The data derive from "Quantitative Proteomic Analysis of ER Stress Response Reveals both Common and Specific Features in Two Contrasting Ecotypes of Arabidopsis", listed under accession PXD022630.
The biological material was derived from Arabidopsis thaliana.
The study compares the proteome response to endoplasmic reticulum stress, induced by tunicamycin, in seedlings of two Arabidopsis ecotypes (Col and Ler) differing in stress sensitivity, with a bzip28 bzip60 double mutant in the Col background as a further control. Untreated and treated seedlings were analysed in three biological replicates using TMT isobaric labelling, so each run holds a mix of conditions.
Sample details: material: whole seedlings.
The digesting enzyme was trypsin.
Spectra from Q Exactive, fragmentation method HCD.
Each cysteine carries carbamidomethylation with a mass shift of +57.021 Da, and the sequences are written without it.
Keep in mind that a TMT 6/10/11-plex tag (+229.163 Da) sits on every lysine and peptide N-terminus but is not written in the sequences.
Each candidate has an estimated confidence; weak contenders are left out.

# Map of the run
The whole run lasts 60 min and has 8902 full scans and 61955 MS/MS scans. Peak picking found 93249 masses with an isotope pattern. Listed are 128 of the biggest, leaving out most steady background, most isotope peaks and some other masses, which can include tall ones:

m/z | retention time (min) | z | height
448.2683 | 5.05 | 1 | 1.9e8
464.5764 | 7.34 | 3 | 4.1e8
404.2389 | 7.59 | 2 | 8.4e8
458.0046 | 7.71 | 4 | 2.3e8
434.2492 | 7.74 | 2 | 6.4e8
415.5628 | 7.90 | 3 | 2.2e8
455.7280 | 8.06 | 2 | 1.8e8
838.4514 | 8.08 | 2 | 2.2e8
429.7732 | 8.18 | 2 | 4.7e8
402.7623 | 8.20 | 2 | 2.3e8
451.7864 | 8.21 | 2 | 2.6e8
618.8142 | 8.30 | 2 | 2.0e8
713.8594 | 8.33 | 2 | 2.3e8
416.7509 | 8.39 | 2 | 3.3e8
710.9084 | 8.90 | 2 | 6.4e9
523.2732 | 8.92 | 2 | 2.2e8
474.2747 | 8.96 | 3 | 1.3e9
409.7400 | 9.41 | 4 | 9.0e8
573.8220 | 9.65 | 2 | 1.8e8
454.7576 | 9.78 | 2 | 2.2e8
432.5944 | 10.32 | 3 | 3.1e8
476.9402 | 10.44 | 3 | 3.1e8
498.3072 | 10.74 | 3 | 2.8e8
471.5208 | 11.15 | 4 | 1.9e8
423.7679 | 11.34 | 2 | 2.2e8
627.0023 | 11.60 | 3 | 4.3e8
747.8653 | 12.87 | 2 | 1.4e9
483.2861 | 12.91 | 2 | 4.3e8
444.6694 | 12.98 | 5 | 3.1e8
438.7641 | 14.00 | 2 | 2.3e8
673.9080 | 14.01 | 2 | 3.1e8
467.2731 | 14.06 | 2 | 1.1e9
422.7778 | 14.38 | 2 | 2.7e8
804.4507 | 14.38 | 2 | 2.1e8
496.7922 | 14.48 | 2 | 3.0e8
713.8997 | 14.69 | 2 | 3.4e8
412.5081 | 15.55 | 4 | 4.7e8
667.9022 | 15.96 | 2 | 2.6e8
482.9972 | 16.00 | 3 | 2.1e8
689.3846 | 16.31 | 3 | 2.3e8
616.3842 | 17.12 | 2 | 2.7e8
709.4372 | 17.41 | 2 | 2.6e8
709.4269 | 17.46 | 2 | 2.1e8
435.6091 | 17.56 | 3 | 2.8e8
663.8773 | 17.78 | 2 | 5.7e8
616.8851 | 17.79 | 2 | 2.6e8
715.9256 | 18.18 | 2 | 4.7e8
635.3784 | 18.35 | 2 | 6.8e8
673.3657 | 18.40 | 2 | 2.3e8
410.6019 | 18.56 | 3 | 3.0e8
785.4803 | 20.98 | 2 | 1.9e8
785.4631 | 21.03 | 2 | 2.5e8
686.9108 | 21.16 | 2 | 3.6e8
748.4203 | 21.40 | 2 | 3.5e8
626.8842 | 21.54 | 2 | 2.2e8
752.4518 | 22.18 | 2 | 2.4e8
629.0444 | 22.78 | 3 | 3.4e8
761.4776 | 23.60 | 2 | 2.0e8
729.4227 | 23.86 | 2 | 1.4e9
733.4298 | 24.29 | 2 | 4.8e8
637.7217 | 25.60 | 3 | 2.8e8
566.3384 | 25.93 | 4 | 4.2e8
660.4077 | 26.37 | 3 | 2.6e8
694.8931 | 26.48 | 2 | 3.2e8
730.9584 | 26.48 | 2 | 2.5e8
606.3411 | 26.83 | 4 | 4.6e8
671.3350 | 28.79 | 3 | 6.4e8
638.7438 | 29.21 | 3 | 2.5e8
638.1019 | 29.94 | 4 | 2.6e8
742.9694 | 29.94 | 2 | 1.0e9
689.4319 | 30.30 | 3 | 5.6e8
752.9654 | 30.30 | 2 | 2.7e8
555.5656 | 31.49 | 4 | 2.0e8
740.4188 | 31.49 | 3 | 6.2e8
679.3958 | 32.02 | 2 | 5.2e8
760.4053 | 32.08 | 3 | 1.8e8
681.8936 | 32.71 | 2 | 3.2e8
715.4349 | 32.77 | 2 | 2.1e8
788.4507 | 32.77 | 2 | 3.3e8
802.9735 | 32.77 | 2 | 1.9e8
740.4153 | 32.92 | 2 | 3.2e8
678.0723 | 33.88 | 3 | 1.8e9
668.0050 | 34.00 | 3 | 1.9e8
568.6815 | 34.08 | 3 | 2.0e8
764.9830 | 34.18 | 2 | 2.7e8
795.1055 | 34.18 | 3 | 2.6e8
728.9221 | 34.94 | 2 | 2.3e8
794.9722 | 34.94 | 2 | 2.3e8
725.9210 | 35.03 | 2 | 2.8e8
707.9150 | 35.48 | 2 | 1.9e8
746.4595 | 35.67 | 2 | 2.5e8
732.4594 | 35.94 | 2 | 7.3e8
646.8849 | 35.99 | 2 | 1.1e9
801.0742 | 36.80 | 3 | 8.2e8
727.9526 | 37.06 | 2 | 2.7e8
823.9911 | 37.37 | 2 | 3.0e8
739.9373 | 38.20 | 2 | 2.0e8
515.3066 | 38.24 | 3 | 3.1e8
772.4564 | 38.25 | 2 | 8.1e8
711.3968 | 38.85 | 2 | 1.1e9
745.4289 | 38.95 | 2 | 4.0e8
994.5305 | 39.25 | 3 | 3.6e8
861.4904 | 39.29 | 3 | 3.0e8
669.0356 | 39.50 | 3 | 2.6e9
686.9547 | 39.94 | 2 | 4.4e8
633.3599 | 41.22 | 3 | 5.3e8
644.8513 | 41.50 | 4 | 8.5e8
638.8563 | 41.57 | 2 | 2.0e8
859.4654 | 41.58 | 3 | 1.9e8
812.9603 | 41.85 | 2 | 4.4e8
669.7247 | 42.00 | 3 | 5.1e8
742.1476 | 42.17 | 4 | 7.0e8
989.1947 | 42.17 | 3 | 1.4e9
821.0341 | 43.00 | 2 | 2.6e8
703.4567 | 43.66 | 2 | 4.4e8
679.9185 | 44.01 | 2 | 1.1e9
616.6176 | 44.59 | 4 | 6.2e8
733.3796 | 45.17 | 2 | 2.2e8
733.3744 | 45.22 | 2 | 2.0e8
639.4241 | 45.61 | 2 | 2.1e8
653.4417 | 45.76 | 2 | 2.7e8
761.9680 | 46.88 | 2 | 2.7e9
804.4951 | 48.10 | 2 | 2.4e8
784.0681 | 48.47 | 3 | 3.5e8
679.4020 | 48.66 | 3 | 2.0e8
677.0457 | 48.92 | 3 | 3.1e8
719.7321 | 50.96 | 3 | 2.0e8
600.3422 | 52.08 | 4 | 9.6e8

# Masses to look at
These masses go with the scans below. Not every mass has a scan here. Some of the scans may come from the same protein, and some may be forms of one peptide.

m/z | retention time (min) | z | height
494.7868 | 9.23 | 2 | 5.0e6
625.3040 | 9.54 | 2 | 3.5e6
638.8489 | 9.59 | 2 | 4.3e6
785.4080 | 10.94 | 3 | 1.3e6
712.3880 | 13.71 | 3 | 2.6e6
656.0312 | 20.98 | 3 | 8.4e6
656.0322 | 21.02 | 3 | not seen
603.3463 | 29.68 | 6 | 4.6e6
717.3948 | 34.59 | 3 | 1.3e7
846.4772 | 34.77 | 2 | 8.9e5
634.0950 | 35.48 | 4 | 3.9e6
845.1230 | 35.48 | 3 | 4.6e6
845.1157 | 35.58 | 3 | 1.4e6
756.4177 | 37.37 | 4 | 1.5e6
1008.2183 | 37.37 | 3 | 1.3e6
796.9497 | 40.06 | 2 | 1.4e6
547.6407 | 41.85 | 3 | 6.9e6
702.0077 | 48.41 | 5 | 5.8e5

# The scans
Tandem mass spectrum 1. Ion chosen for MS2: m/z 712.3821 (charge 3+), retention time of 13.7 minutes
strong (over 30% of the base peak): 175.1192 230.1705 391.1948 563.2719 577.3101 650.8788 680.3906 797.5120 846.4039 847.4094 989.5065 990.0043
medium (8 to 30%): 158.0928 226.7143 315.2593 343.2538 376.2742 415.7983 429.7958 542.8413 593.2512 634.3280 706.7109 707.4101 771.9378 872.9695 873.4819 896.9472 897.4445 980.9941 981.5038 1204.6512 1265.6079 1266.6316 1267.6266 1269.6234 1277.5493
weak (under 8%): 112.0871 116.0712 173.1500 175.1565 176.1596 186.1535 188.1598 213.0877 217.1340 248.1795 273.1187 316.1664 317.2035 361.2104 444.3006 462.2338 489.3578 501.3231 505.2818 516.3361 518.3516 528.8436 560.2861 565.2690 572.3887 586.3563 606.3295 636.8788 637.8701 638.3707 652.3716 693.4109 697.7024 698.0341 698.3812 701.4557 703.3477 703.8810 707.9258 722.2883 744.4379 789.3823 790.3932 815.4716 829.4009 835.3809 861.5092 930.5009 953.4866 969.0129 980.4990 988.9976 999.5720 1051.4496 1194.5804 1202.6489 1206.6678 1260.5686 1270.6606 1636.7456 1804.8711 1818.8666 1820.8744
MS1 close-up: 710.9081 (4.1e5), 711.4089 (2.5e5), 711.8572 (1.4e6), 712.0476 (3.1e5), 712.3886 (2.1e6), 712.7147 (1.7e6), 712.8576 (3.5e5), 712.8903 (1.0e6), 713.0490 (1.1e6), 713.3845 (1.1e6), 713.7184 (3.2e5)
Match: ITGKPESEIESDTDR
Estimated confidence: 90%
From: Protein-lysine N-methyltransferase AT9943_LOCUS4789 (AT9943_LOCUS4789, A0A7G2E4J1)
What each peak is: 112.09: imm. R-NH3, 158.09: y1-NH3, 175.12: y1, 230.17: tag ion, 273.12: y2-NH3, 315.26: a1, 343.25: b1, 391.19: y3, 429.80: b4²⁺, 444.30: b2, 501.32: b3, 516.34: TGK internal, 542.84: b6²⁺, 586.36: b7²⁺, 593.25: y5, 650.88: b8²⁺, 706.71: prec-NH3³⁺, 707.41: b9²⁺, 722.29: y6, 771.94: b10²⁺, 815.47: b11²⁺, 835.38: y7, 846.40: y13²⁺, 872.97: b12²⁺, 873.48: b12²⁺ isotope, 896.95: y14²⁺, 897.44: y14²⁺ isotope, 980.99: b14²⁺, 981.50: b14²⁺ isotope, 1051.45: y9, 1277.55: y11

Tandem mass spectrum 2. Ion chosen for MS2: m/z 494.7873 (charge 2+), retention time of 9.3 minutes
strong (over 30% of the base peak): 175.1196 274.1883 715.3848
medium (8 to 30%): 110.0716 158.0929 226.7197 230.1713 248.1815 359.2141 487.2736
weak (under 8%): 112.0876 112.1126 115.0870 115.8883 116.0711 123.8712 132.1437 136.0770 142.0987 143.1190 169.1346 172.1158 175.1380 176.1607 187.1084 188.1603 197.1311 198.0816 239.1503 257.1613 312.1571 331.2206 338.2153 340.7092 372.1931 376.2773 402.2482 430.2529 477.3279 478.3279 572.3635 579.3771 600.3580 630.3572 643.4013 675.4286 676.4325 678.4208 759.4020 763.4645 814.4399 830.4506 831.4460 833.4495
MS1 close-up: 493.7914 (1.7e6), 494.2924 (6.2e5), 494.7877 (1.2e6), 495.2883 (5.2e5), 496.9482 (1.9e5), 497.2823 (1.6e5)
Match: EAGIDVR
Estimated confidence: 99%
From: Methionine aminopeptidase 2B (MAP2B, Q56Y85)
What each peak is: 112.09: imm. R-NH3, 158.09: y1-NH3, 175.12: y1, 230.17: tag ion, 257.16: y2-NH3, 274.19: y2, 331.22: a1, 359.21: b1, 372.19: y3-NH3, 430.25: b2, 487.27: b3, 572.36: a4, 600.36: b4, 630.36: y6, 715.38: b5

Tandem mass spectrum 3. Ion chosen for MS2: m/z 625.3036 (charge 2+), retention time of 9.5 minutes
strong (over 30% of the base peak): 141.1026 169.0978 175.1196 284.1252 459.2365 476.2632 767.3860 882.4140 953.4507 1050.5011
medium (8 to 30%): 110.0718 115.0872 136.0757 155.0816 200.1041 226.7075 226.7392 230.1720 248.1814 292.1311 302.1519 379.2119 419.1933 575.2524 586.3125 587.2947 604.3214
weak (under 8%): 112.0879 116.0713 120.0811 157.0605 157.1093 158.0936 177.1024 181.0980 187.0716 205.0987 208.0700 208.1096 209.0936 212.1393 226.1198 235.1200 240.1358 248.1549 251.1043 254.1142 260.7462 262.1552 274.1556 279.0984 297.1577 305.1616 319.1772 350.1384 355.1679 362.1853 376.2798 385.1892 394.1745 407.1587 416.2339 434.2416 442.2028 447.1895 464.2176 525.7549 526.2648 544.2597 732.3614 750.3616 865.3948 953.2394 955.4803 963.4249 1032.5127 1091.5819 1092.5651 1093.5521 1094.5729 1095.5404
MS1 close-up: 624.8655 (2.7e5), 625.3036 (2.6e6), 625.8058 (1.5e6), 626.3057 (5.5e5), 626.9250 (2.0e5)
Match: unknown

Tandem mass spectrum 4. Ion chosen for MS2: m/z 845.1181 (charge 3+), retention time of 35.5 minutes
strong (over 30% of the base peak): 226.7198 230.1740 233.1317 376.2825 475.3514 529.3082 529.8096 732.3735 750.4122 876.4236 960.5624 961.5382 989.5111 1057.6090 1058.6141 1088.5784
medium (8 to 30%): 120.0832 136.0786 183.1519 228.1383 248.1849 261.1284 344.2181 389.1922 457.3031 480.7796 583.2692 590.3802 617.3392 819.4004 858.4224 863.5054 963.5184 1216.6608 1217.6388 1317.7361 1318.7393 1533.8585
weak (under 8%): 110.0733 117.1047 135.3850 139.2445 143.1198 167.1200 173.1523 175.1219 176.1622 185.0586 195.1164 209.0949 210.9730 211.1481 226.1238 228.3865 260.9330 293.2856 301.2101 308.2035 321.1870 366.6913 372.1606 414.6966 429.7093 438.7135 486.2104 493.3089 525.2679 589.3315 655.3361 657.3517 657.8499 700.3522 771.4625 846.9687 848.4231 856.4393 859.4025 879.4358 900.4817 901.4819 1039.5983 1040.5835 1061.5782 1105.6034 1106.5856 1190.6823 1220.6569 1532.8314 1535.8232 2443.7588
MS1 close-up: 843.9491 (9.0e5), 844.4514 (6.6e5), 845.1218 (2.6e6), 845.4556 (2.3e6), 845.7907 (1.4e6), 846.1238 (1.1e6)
Match: NLCDSGIVQPYPPLCDVK
Estimated confidence: 99%
From: Methionine aminopeptidase 2B (MAP2B, Q56Y85)
What each peak is: 136.08: imm. Y, 167.12: PP-CO internal, 183.15: PL-CO internal, 195.12: PP internal, 211.15: PL internal, 226.12: QP internal, 228.14: VQ internal, 230.17: tag ion, 233.13: PY-CO internal, 261.13: PY internal, 308.20: PPL internal, 344.22: b1, 376.28: y1, 389.19: QPY internal, 457.30: b2, 475.35: y2, 480.78: y6²⁺, 486.21: PLCD internal, 529.31: y7²⁺, 529.81: y7²⁺ isotope, 583.27: PPLCD internal, 590.38: y3, 617.34: b3, 732.37: b4, 750.41: y4, 819.40: b5, 848.42: a6, 858.42: b6-H2O, 859.40: b6-NH3, 863.51: y5, 876.42: b6, 960.56: y6, 989.51: b7, 1039.60: y7-H2O, 1040.58: y7-NH3, 1057.61: y7, 1058.61: y7 isotope, 1088.58: b8, 1220.66: y8, 1317.74: y9, 1318.74: y9 isotope

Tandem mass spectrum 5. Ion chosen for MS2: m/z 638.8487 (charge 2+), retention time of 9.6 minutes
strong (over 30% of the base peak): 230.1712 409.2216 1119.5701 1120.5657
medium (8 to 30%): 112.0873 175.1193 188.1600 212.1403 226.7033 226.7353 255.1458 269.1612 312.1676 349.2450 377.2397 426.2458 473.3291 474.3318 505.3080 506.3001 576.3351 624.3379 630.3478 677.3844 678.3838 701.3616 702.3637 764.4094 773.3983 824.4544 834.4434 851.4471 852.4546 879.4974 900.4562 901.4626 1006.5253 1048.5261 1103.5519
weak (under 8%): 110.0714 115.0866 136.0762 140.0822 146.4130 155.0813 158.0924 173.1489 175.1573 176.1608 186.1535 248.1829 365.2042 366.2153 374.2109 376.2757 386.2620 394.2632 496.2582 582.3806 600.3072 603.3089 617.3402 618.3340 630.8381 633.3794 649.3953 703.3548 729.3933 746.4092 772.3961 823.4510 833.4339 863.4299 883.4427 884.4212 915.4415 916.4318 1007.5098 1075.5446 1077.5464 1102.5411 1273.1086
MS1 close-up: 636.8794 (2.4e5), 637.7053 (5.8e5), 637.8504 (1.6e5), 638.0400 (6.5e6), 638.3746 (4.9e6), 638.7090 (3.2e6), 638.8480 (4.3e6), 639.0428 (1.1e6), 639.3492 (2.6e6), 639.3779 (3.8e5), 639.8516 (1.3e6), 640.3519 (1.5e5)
Match: FQATSSPGPR
Estimated confidence: 90%
From: hypothetical protein (AT9943_LOCUS474, A0A7G2DQU3)
What each peak is: 112.09: imm. R-NH3, 158.09: y1-NH3, 175.12: y1, 230.17: tag ion, 255.15: y2-NH3, 312.17: y3-NH3, 349.25: a1, 377.24: b1, 409.22: y4-NH3, 426.25: y4, 496.26: y5-NH3, 576.34: b3, 600.31: y6, 649.40: a4, 677.38: b4, 701.36: y7, 746.41: b5-H2O, 764.41: b5, 772.40: y8, 823.45: a6, 833.43: b6-H2O, 851.45: b6, 900.46: y9

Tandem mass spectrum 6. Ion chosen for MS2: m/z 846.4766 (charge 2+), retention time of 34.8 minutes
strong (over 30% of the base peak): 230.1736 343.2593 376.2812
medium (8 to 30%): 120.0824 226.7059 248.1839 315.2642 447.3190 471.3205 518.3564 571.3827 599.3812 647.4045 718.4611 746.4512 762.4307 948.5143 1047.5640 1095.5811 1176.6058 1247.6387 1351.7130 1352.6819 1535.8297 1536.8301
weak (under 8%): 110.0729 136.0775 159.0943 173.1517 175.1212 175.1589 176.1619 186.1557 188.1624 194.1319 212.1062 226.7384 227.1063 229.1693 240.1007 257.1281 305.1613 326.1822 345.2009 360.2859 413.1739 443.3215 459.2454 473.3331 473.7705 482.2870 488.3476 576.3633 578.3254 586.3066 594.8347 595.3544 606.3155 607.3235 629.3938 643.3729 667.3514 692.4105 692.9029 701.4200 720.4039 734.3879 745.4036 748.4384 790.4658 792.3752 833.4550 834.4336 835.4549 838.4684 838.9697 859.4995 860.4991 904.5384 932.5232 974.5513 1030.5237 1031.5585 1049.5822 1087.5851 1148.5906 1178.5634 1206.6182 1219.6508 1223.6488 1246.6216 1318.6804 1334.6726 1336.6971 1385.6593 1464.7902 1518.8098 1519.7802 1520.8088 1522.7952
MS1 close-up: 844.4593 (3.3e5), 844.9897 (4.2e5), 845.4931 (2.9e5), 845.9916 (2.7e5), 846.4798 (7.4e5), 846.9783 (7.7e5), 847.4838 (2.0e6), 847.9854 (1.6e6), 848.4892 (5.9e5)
Match: DNFLNPWEAK
Estimated confidence: 90%
From: Protein-lysine N-methyltransferase AT9943_LOCUS4789 (AT9943_LOCUS4789, A0A7G2E4J1)
What each peak is: 120.08: imm. F, 159.09: imm. W, 230.17: tag ion, 345.20: b1, 376.28: y1, 447.32: y2, 459.25: b2, 576.36: y3, 578.33: a3, 606.32: b3, 833.46: b5, 859.50: y5, 860.50: y5 isotope

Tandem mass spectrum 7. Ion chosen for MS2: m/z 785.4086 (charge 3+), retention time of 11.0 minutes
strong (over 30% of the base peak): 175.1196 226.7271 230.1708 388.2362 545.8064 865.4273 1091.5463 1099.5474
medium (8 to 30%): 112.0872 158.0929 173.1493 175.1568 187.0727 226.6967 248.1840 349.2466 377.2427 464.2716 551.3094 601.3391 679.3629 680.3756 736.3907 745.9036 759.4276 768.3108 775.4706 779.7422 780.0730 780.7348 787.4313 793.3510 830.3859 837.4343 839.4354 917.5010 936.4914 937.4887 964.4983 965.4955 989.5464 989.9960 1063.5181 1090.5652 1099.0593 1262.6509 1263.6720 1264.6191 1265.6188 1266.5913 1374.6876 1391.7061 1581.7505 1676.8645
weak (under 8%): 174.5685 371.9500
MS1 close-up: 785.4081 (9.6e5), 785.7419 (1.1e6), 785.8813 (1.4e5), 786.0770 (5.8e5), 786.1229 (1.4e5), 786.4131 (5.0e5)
Match: FSSQGEVQGDTVDKQDR
Estimated confidence: 99%
From: hypothetical protein (AT9943_LOCUS474, A0A7G2DQU3)
What each peak is: 112.09: imm. R-NH3, 158.09: y1-NH3, 175.12: y1, 187.07: GE internal, 230.17: tag ion, 349.25: a1, 377.24: b1, 388.24: y4²⁺, 464.27: b2, 545.81: y7²⁺, 551.31: b3, 679.36: b4, 680.38: b4 isotope, 736.39: b5, 775.47: y4, 779.74: prec-NH3³⁺, 780.07: prec-NH3³⁺ isotope, 837.43: a6, 865.43: b6, 936.49: a7, 937.49: y15-NH3²⁺, 964.50: b7, 989.55: y6, 1262.65: y9, 1263.67: y9 isotope, 1264.62: b10, 1265.62: b10 isotope

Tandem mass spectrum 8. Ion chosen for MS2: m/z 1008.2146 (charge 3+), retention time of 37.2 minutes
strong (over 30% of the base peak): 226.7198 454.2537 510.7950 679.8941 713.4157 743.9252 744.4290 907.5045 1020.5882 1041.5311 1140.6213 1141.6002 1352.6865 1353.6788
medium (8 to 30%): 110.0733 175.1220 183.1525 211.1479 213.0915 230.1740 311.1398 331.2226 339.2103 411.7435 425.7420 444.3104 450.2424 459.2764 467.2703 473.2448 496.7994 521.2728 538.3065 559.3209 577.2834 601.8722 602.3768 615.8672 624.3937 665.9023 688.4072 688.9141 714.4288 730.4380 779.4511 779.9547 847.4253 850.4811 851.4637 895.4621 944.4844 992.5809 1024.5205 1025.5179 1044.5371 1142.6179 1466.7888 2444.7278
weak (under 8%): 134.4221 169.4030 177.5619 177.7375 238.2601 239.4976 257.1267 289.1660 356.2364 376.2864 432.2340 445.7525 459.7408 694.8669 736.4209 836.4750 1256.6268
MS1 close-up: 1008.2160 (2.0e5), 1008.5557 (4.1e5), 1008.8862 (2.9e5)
Match: TLPGDHGLPLQQALPDVPPGMAEAVNR
Estimated confidence: 99%
From: AT5g47860/MCA23_20 (MCA23.20, Q9FIJ5)
What each peak is: 110.07: imm. H, 175.12: y1, 183.15: LP-CO internal, 211.15: LP internal, 213.09: PD internal, 230.17: tag ion, 257.13: QQ internal, 289.17: y2, 331.22: b1, 339.21: PLQ internal, 425.74: b6²⁺, 444.31: b2, 454.25: b7²⁺, 459.28: y4, 467.27: PLQQ internal, 510.80: b8²⁺, 521.27: y10²⁺, 538.31: PLQQA internal, 559.32: b9²⁺, 577.28: PGDHGL internal, 615.87: b10²⁺, 679.89: b11²⁺, 713.42: b5, 714.43: b5 isotope, 743.93: b12²⁺, 744.43: b12²⁺ isotope, 779.45: b13²⁺, 779.95: b13²⁺ isotope, 847.43: y8, 850.48: b6, 907.50: b7, 944.48: y9, 992.58: a8, 1020.59: b8, 1024.52: y10-NH3, 1025.52: y10-NH3 isotope, 1041.53: y10, 1140.62: y11, 1352.69: y13, 1353.68: y13 isotope

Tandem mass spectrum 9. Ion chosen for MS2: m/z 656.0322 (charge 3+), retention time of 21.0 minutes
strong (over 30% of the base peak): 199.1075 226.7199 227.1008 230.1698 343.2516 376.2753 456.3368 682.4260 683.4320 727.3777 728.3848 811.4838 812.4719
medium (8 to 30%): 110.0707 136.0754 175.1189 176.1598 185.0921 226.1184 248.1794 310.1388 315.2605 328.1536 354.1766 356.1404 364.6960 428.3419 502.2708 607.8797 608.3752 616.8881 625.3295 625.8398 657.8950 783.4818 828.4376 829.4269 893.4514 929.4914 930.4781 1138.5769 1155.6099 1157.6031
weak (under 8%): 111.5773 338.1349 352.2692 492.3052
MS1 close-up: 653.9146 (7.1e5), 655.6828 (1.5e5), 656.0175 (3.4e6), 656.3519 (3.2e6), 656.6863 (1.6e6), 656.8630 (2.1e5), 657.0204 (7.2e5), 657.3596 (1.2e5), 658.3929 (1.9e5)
Match: LLPEEPETTPQQQAR
Estimated confidence: 99%
From: Protein-lysine N-methyltransferase AT9943_LOCUS4789 (AT9943_LOCUS4789, A0A7G2E4J1)
What each peak is: 175.12: y1, 230.17: tag ion, 310.14: PET-H2O internal, 315.26: a1, 328.15: PET internal, 338.13: PEE-H2O internal, 343.25: b1, 354.18: PQQ internal, 356.14: PEE internal, 428.34: a2, 456.34: b2, 502.27: y4, 682.43: b4, 727.38: y6, 783.48: a5, 811.48: b5, 828.44: y7, 929.49: y8, 1138.58: b8, 1155.61: y10

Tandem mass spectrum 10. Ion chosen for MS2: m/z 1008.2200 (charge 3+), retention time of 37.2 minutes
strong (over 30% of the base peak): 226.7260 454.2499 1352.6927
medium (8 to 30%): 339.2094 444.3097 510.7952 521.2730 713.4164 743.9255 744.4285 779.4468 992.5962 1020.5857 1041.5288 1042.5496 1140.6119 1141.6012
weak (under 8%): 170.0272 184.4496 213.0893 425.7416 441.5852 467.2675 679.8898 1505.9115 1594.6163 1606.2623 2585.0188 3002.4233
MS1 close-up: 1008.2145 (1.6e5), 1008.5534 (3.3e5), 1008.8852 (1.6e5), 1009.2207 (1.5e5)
Same precursor as scan 8 and at about the same time. The peaks in common include scan 8's b8²⁺, b11²⁺, b12²⁺, b13²⁺, y10, y10²⁺, y11 and y13.
Match: TLPGDHGLPLQQALPDVPPGMAEAVNR
Estimated confidence: 90%
From: AT5g47860/MCA23_20 (MCA23.20, Q9FIJ5)
What each peak is: 213.09: PD internal, 339.21: PLQ internal, 425.74: b6²⁺, 444.31: b2, 454.25: b7²⁺, 467.27: PLQQ internal, 510.80: b8²⁺, 521.27: y10²⁺, 679.89: b11²⁺, 713.42: b5, 743.93: b12²⁺, 744.43: b12²⁺ isotope, 779.45: b13²⁺, 992.60: a8, 1020.59: b8, 1041.53: y10, 1042.55: y10 isotope, 1140.61: y11, 1141.60: y11 isotope, 1352.69: y13

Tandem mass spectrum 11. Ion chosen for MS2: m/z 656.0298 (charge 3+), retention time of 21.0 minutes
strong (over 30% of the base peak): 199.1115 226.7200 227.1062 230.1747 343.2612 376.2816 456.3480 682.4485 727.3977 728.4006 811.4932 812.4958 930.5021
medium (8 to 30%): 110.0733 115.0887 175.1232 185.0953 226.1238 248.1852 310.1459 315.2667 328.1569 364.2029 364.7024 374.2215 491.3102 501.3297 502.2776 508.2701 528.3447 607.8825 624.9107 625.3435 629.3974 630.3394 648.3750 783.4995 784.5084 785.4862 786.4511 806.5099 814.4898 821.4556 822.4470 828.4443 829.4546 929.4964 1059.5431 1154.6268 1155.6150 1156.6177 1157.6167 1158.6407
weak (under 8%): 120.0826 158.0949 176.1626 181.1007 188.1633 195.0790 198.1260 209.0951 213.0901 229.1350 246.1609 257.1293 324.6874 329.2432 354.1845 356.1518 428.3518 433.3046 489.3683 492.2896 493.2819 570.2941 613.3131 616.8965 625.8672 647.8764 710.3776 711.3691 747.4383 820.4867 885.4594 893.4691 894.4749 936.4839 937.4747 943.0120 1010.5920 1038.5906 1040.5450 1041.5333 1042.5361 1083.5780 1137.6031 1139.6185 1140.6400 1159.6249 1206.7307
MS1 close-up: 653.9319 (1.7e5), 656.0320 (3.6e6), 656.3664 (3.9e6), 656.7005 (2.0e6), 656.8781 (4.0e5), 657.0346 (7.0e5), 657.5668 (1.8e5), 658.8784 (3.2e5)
The same precursor as scan 9 and at about the same time. The peaks in common include scan 9's b1, b2, b5, y1, y4, y7 and y8.
Match: LLPEEPETTPQQQAR
Estimated confidence: 99%
From: Protein-lysine N-methyltransferase AT9943_LOCUS4789 (AT9943_LOCUS4789, A0A7G2E4J1)
What each peak is: 158.09: y1-NH3, 175.12: y1, 229.14: y2-NH3, 230.17: tag ion, 246.16: y2, 310.15: PET-H2O internal, 315.27: a1, 328.16: PET internal, 343.26: b1, 354.18: PQQ internal, 356.15: PEE internal, 364.20: y6²⁺, 374.22: y3, 428.35: a2, 456.35: b2, 502.28: y4, 613.31: y5-NH3, 630.34: y5, 682.45: b4, 710.38: y6-NH3, 711.37: y6-NH3 isotope, 727.40: y6, 783.50: a5, 811.49: b5, 828.44: y7, 929.50: y8

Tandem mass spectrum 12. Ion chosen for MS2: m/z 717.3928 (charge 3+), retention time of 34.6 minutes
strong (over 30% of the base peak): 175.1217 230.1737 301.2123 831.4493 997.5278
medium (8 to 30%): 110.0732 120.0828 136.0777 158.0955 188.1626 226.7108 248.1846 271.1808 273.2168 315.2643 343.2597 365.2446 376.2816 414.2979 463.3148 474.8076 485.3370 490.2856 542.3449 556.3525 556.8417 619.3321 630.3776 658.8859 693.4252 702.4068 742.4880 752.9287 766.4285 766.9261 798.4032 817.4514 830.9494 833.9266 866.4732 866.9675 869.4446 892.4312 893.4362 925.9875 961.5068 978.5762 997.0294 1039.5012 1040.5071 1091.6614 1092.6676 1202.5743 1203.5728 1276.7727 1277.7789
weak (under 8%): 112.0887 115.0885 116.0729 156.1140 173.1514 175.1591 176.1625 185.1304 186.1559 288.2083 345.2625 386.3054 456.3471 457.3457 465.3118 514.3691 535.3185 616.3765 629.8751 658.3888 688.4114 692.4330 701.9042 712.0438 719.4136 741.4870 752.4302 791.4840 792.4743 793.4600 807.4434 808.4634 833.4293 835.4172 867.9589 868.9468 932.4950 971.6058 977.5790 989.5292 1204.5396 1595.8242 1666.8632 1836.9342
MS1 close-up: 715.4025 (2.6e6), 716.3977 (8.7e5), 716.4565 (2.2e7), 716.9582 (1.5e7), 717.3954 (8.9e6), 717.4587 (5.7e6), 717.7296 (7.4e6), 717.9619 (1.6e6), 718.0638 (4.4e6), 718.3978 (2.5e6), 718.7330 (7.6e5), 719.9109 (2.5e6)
Match: LFEVWRTNQQEAMLR
Estimated confidence: 90%
From: hypothetical protein (AT9943_LOCUS15020, A0A7G2EY89)
What each peak is: 112.09: imm. R-NH3, 120.08: imm. F, 158.10: y1-NH3, 175.12: y1, 230.17: tag ion, 271.18: y2-NH3, 288.21: y2, 315.26: a1, 343.26: b1, 490.29: y4, 619.33: y5, 766.43: b10²⁺, 830.95: b11²⁺, 866.47: b12²⁺

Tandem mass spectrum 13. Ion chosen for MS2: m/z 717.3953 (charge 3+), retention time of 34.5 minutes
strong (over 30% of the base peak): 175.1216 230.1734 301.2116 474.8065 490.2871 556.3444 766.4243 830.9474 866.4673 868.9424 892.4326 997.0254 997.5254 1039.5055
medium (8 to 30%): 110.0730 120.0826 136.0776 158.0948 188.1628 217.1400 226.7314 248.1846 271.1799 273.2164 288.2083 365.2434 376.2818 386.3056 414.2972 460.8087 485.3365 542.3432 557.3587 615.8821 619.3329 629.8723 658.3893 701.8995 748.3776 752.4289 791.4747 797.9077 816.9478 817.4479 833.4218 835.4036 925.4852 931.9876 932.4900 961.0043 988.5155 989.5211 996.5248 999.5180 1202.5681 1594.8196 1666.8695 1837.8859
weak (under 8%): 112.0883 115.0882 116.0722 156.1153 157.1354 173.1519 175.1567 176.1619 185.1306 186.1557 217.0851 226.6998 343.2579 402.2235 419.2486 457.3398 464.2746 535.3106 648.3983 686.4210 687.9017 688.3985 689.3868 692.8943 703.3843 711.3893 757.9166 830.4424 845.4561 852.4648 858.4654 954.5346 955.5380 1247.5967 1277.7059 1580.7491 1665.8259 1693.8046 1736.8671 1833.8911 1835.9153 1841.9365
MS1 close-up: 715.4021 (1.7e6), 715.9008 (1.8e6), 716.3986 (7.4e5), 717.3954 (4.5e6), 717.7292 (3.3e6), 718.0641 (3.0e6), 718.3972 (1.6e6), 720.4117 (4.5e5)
The same precursor as scan 12 and at about the same time. Recurring here: that scan's b1, b10²⁺, b11²⁺, b12²⁺, y1, y2, y4 and y5.
Match: LFEVWRTNQQEAMLR
Estimated confidence: 85%
Other possibilities: another sequence or form (confidence 15%)
From: hypothetical protein (AT9943_LOCUS15020, A0A7G2EY89)
What each peak is: 112.09: imm. R-NH3, 120.08: imm. F, 158.09: y1-NH3, 175.12: y1, 230.17: tag ion, 271.18: y2-NH3, 288.21: y2, 343.26: b1, 402.22: y3-NH3, 419.25: y3, 490.29: y4, 619.33: y5, 711.39: prec-H2O³⁺, 757.92: b10-NH3²⁺, 766.42: b10²⁺, 830.95: b11²⁺, 866.47: b12²⁺, 931.99: b13²⁺, 932.49: b13²⁺ isotope

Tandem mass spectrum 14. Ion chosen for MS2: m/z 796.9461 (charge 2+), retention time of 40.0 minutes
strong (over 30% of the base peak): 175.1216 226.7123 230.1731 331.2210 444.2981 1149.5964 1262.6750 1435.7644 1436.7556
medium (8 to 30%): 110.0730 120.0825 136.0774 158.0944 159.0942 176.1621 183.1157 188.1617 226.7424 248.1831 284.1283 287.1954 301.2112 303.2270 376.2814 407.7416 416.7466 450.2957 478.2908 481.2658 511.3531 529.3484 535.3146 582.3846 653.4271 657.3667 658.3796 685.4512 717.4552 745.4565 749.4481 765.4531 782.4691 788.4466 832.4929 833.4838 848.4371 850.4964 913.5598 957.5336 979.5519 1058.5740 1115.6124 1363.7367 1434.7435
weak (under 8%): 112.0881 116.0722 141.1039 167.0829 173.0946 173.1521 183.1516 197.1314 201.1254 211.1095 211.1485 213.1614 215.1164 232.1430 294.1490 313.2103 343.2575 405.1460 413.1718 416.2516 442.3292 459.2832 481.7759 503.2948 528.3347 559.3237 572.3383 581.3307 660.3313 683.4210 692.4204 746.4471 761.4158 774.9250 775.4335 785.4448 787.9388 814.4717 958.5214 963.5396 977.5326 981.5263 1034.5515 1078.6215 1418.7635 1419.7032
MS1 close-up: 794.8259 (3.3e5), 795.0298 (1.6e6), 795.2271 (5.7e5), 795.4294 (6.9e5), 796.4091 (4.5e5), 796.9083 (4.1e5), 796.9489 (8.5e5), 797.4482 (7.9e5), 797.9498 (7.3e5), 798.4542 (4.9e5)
Match: TFGPISMADIVGR
Estimated confidence: 99%
From: hypothetical protein (AT9943_LOCUS474, A0A7G2DQU3)
What each peak is: 112.09: imm. R-NH3, 120.08: imm. F, 158.09: y1-NH3, 175.12: y1, 215.12: y2-NH3, 230.17: tag ion, 232.14: y2, 303.23: a1, 331.22: b1, 405.15: SMAD internal, 444.30: y4, 450.30: a2, 478.29: b2, 481.27: y9²⁺, 481.78: y9²⁺ isotope, 535.31: b3, 559.32: y5, 717.46: a5, 745.46: b5, 746.45: b5 isotope, 761.42: y7, 787.94: prec-H2O²⁺, 788.45: prec-NH3²⁺, 814.47: b6-H2O, 832.49: b6, 833.48: b6 isotope, 848.44: y8, 963.54: b7, 1034.55: b8, 1058.57: y10, 1115.61: y11, 1149.60: b9, 1262.68: b10, 1418.76: b12

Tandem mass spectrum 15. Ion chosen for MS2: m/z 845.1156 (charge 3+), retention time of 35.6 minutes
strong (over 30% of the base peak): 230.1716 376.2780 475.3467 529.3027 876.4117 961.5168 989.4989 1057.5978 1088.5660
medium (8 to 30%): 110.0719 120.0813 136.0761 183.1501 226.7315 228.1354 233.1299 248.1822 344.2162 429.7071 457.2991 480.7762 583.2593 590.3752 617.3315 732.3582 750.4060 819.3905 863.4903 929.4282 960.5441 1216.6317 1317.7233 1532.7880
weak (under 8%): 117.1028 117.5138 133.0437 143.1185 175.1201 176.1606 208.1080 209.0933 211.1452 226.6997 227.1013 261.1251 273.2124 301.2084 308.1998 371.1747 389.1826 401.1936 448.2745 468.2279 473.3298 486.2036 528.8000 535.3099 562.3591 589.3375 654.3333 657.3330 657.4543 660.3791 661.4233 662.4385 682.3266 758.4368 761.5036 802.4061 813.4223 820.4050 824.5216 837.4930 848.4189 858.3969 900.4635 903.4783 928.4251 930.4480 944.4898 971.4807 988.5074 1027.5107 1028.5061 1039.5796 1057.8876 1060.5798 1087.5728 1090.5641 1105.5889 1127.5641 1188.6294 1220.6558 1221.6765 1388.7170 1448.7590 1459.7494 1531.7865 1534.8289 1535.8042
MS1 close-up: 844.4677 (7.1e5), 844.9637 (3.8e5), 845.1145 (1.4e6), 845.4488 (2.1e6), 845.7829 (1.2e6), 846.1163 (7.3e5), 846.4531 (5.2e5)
The same precursor as scan 4 and at about the same time. Shared peaks include scan 4's y4, y5, y6, y6²⁺, y7, y7²⁺, y8 and y9.
Match: NLCDSGIVQPYPPLCDVK
Estimated confidence: 99%
From: Methionine aminopeptidase 2B (MAP2B, Q56Y85)
What each peak is: 133.04: imm. C(cam), 136.08: imm. Y, 183.15: PL-CO internal, 211.15: PL internal, 228.14: VQ internal, 230.17: tag ion, 233.13: PY-CO internal, 261.13: PY internal, 308.20: PPL internal, 344.22: b1, 371.17: PLC internal, 376.28: y1, 389.18: QPY internal, 457.30: b2, 468.23: PPLC internal, 475.35: y2, 480.78: y6²⁺, 486.20: PLCD internal, 529.30: y7²⁺, 583.26: PPLCD internal, 589.34: a3, 590.38: y3, 617.33: b3, 682.33: PPLCDV internal, 732.36: b4, 750.41: y4, 819.39: b5, 820.41: b5 isotope, 848.42: a6, 858.40: b6-H2O, 863.49: y5, 876.41: b6, 960.54: y6, 971.48: b7-H2O, 989.50: b7, 1039.58: y7-H2O, 1057.60: y7, 1060.58: a8, 1088.57: b8, 1188.63: a9, 1216.63: b9, 1220.66: y8, 1221.68: y8 isotope, 1317.72: y9
Probably co-isolated: AFSYDDVVWK (2+, m/z 844.47): 448.27: b2, 535.31: b3, 562.36: y2, 661.42: y3, 928.43: b6, 1027.51: b7

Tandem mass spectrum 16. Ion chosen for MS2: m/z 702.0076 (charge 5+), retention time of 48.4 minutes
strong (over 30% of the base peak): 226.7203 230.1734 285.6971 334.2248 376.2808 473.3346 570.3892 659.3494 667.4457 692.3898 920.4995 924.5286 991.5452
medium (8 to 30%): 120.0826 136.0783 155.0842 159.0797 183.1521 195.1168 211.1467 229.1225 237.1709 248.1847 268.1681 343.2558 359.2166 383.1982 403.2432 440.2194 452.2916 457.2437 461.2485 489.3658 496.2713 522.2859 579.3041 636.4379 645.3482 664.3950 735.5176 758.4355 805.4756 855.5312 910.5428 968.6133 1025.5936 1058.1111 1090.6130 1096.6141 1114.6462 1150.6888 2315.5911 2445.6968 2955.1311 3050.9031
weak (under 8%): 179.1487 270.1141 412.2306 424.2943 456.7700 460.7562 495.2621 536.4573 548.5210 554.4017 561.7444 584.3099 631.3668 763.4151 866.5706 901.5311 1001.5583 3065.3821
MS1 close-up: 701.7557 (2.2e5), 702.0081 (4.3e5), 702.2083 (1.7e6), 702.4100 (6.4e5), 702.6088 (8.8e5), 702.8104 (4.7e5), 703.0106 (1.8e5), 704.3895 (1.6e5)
Match: EYGLIDAVIDDGKPGLIAPIGDGTPPPK
Estimated confidence: 99%
From: Protein-lysine N-methyltransferase AT9943_LOCUS4789 (AT9943_LOCUS4789, A0A7G2E4J1)
What each peak is: 136.08: imm. Y, 155.08: PG internal, 159.08: GT internal, 183.15: PI-CO internal, 195.12: PP internal, 211.15: PI internal, 229.12: ID internal, 230.17: tag ion, 237.17: y2²⁺, 268.17: PGL internal, 285.70: y3²⁺, 334.22: y4²⁺, 359.22: b1, 376.28: y1, 383.20: PIGD internal, 440.22: PIGDG internal, 452.29: PGLIA internal, 473.33: y2, 522.29: b2, 570.39: y3, 579.30: b3, 631.37: y11-NH3²⁺, 645.35: DDGK internal, 664.40: a4, 667.45: y4, 692.39: b4, 805.48: b5, 920.50: b6, 924.53: b13²⁺, 991.55: b7, 1001.56: b15²⁺, 1058.11: b16²⁺, 1090.61: b8, 1114.65: b17²⁺

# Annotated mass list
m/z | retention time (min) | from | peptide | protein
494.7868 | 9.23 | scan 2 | EAGIDVR | MAP2B
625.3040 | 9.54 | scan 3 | unknown | -
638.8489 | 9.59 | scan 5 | FQATSSPGPR | hypothetical protein (A0A7G2DQU3)
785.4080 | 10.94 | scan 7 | FSSQGEVQGDTVDKQDR | hypothetical protein (A0A7G2DQU3)
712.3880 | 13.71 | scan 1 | ITGKPESEIESDTDR | Protein-lysine N-methyltransferase AT9943_LOCUS4789 (A0A7G2E4J1)
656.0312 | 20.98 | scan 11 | LLPEEPETTPQQQAR | Protein-lysine N-methyltransferase AT9943_LOCUS4789 (A0A7G2E4J1)
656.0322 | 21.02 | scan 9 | LLPEEPETTPQQQAR | Protein-lysine N-methyltransferase AT9943_LOCUS4789 (A0A7G2E4J1)
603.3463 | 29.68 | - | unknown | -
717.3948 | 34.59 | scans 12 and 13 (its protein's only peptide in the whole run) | LFEVWRTNQQEAMLR | hypothetical protein (A0A7G2EY89) (rests on one peptide)
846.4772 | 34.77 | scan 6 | DNFLNPWEAK | Protein-lysine N-methyltransferase AT9943_LOCUS4789 (A0A7G2E4J1)
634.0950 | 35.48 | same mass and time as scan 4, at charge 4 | NLCDSGIVQPYPPLCDVK | MAP2B
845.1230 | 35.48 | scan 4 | NLCDSGIVQPYPPLCDVK | MAP2B
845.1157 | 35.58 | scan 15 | NLCDSGIVQPYPPLCDVK | MAP2B
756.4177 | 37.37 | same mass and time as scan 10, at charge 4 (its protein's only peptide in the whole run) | TLPGDHGLPLQQALPDVPPGMAEAVNR | MCA23.20 (rests on one peptide)
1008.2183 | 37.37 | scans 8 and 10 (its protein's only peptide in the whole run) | TLPGDHGLPLQQALPDVPPGMAEAVNR | MCA23.20 (rests on one peptide)
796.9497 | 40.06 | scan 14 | TFGPISMADIVGR | hypothetical protein (A0A7G2DQU3)
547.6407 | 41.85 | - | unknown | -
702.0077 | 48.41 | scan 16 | EYGLIDAVIDDGKPGLIAPIGDGTPPPK | Protein-lysine N-methyltransferase AT9943_LOCUS4789 (A0A7G2E4J1)

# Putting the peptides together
- Scans 1, 6, 9, 11 and 16: 4 peptides of Protein-lysine N-methyltransferase AT9943_LOCUS4789 (AT9943_LOCUS4789, A0A7G2E4J1). These scans cover residues 6-20 and 537-589 of its 623 residues.
- Scans 2, 4 and 15: 2 peptides of Methionine aminopeptidase 2B (MAP2B, Q56Y85). These scans cover residues 251-257 and 395-412 of its 439 residues.
- Scans 5, 7 and 14: 3 peptides of hypothetical protein (AT9943_LOCUS474, A0A7G2DQU3). These scans cover residues 187-199, 364-373 and 437-453 of its 645 residues.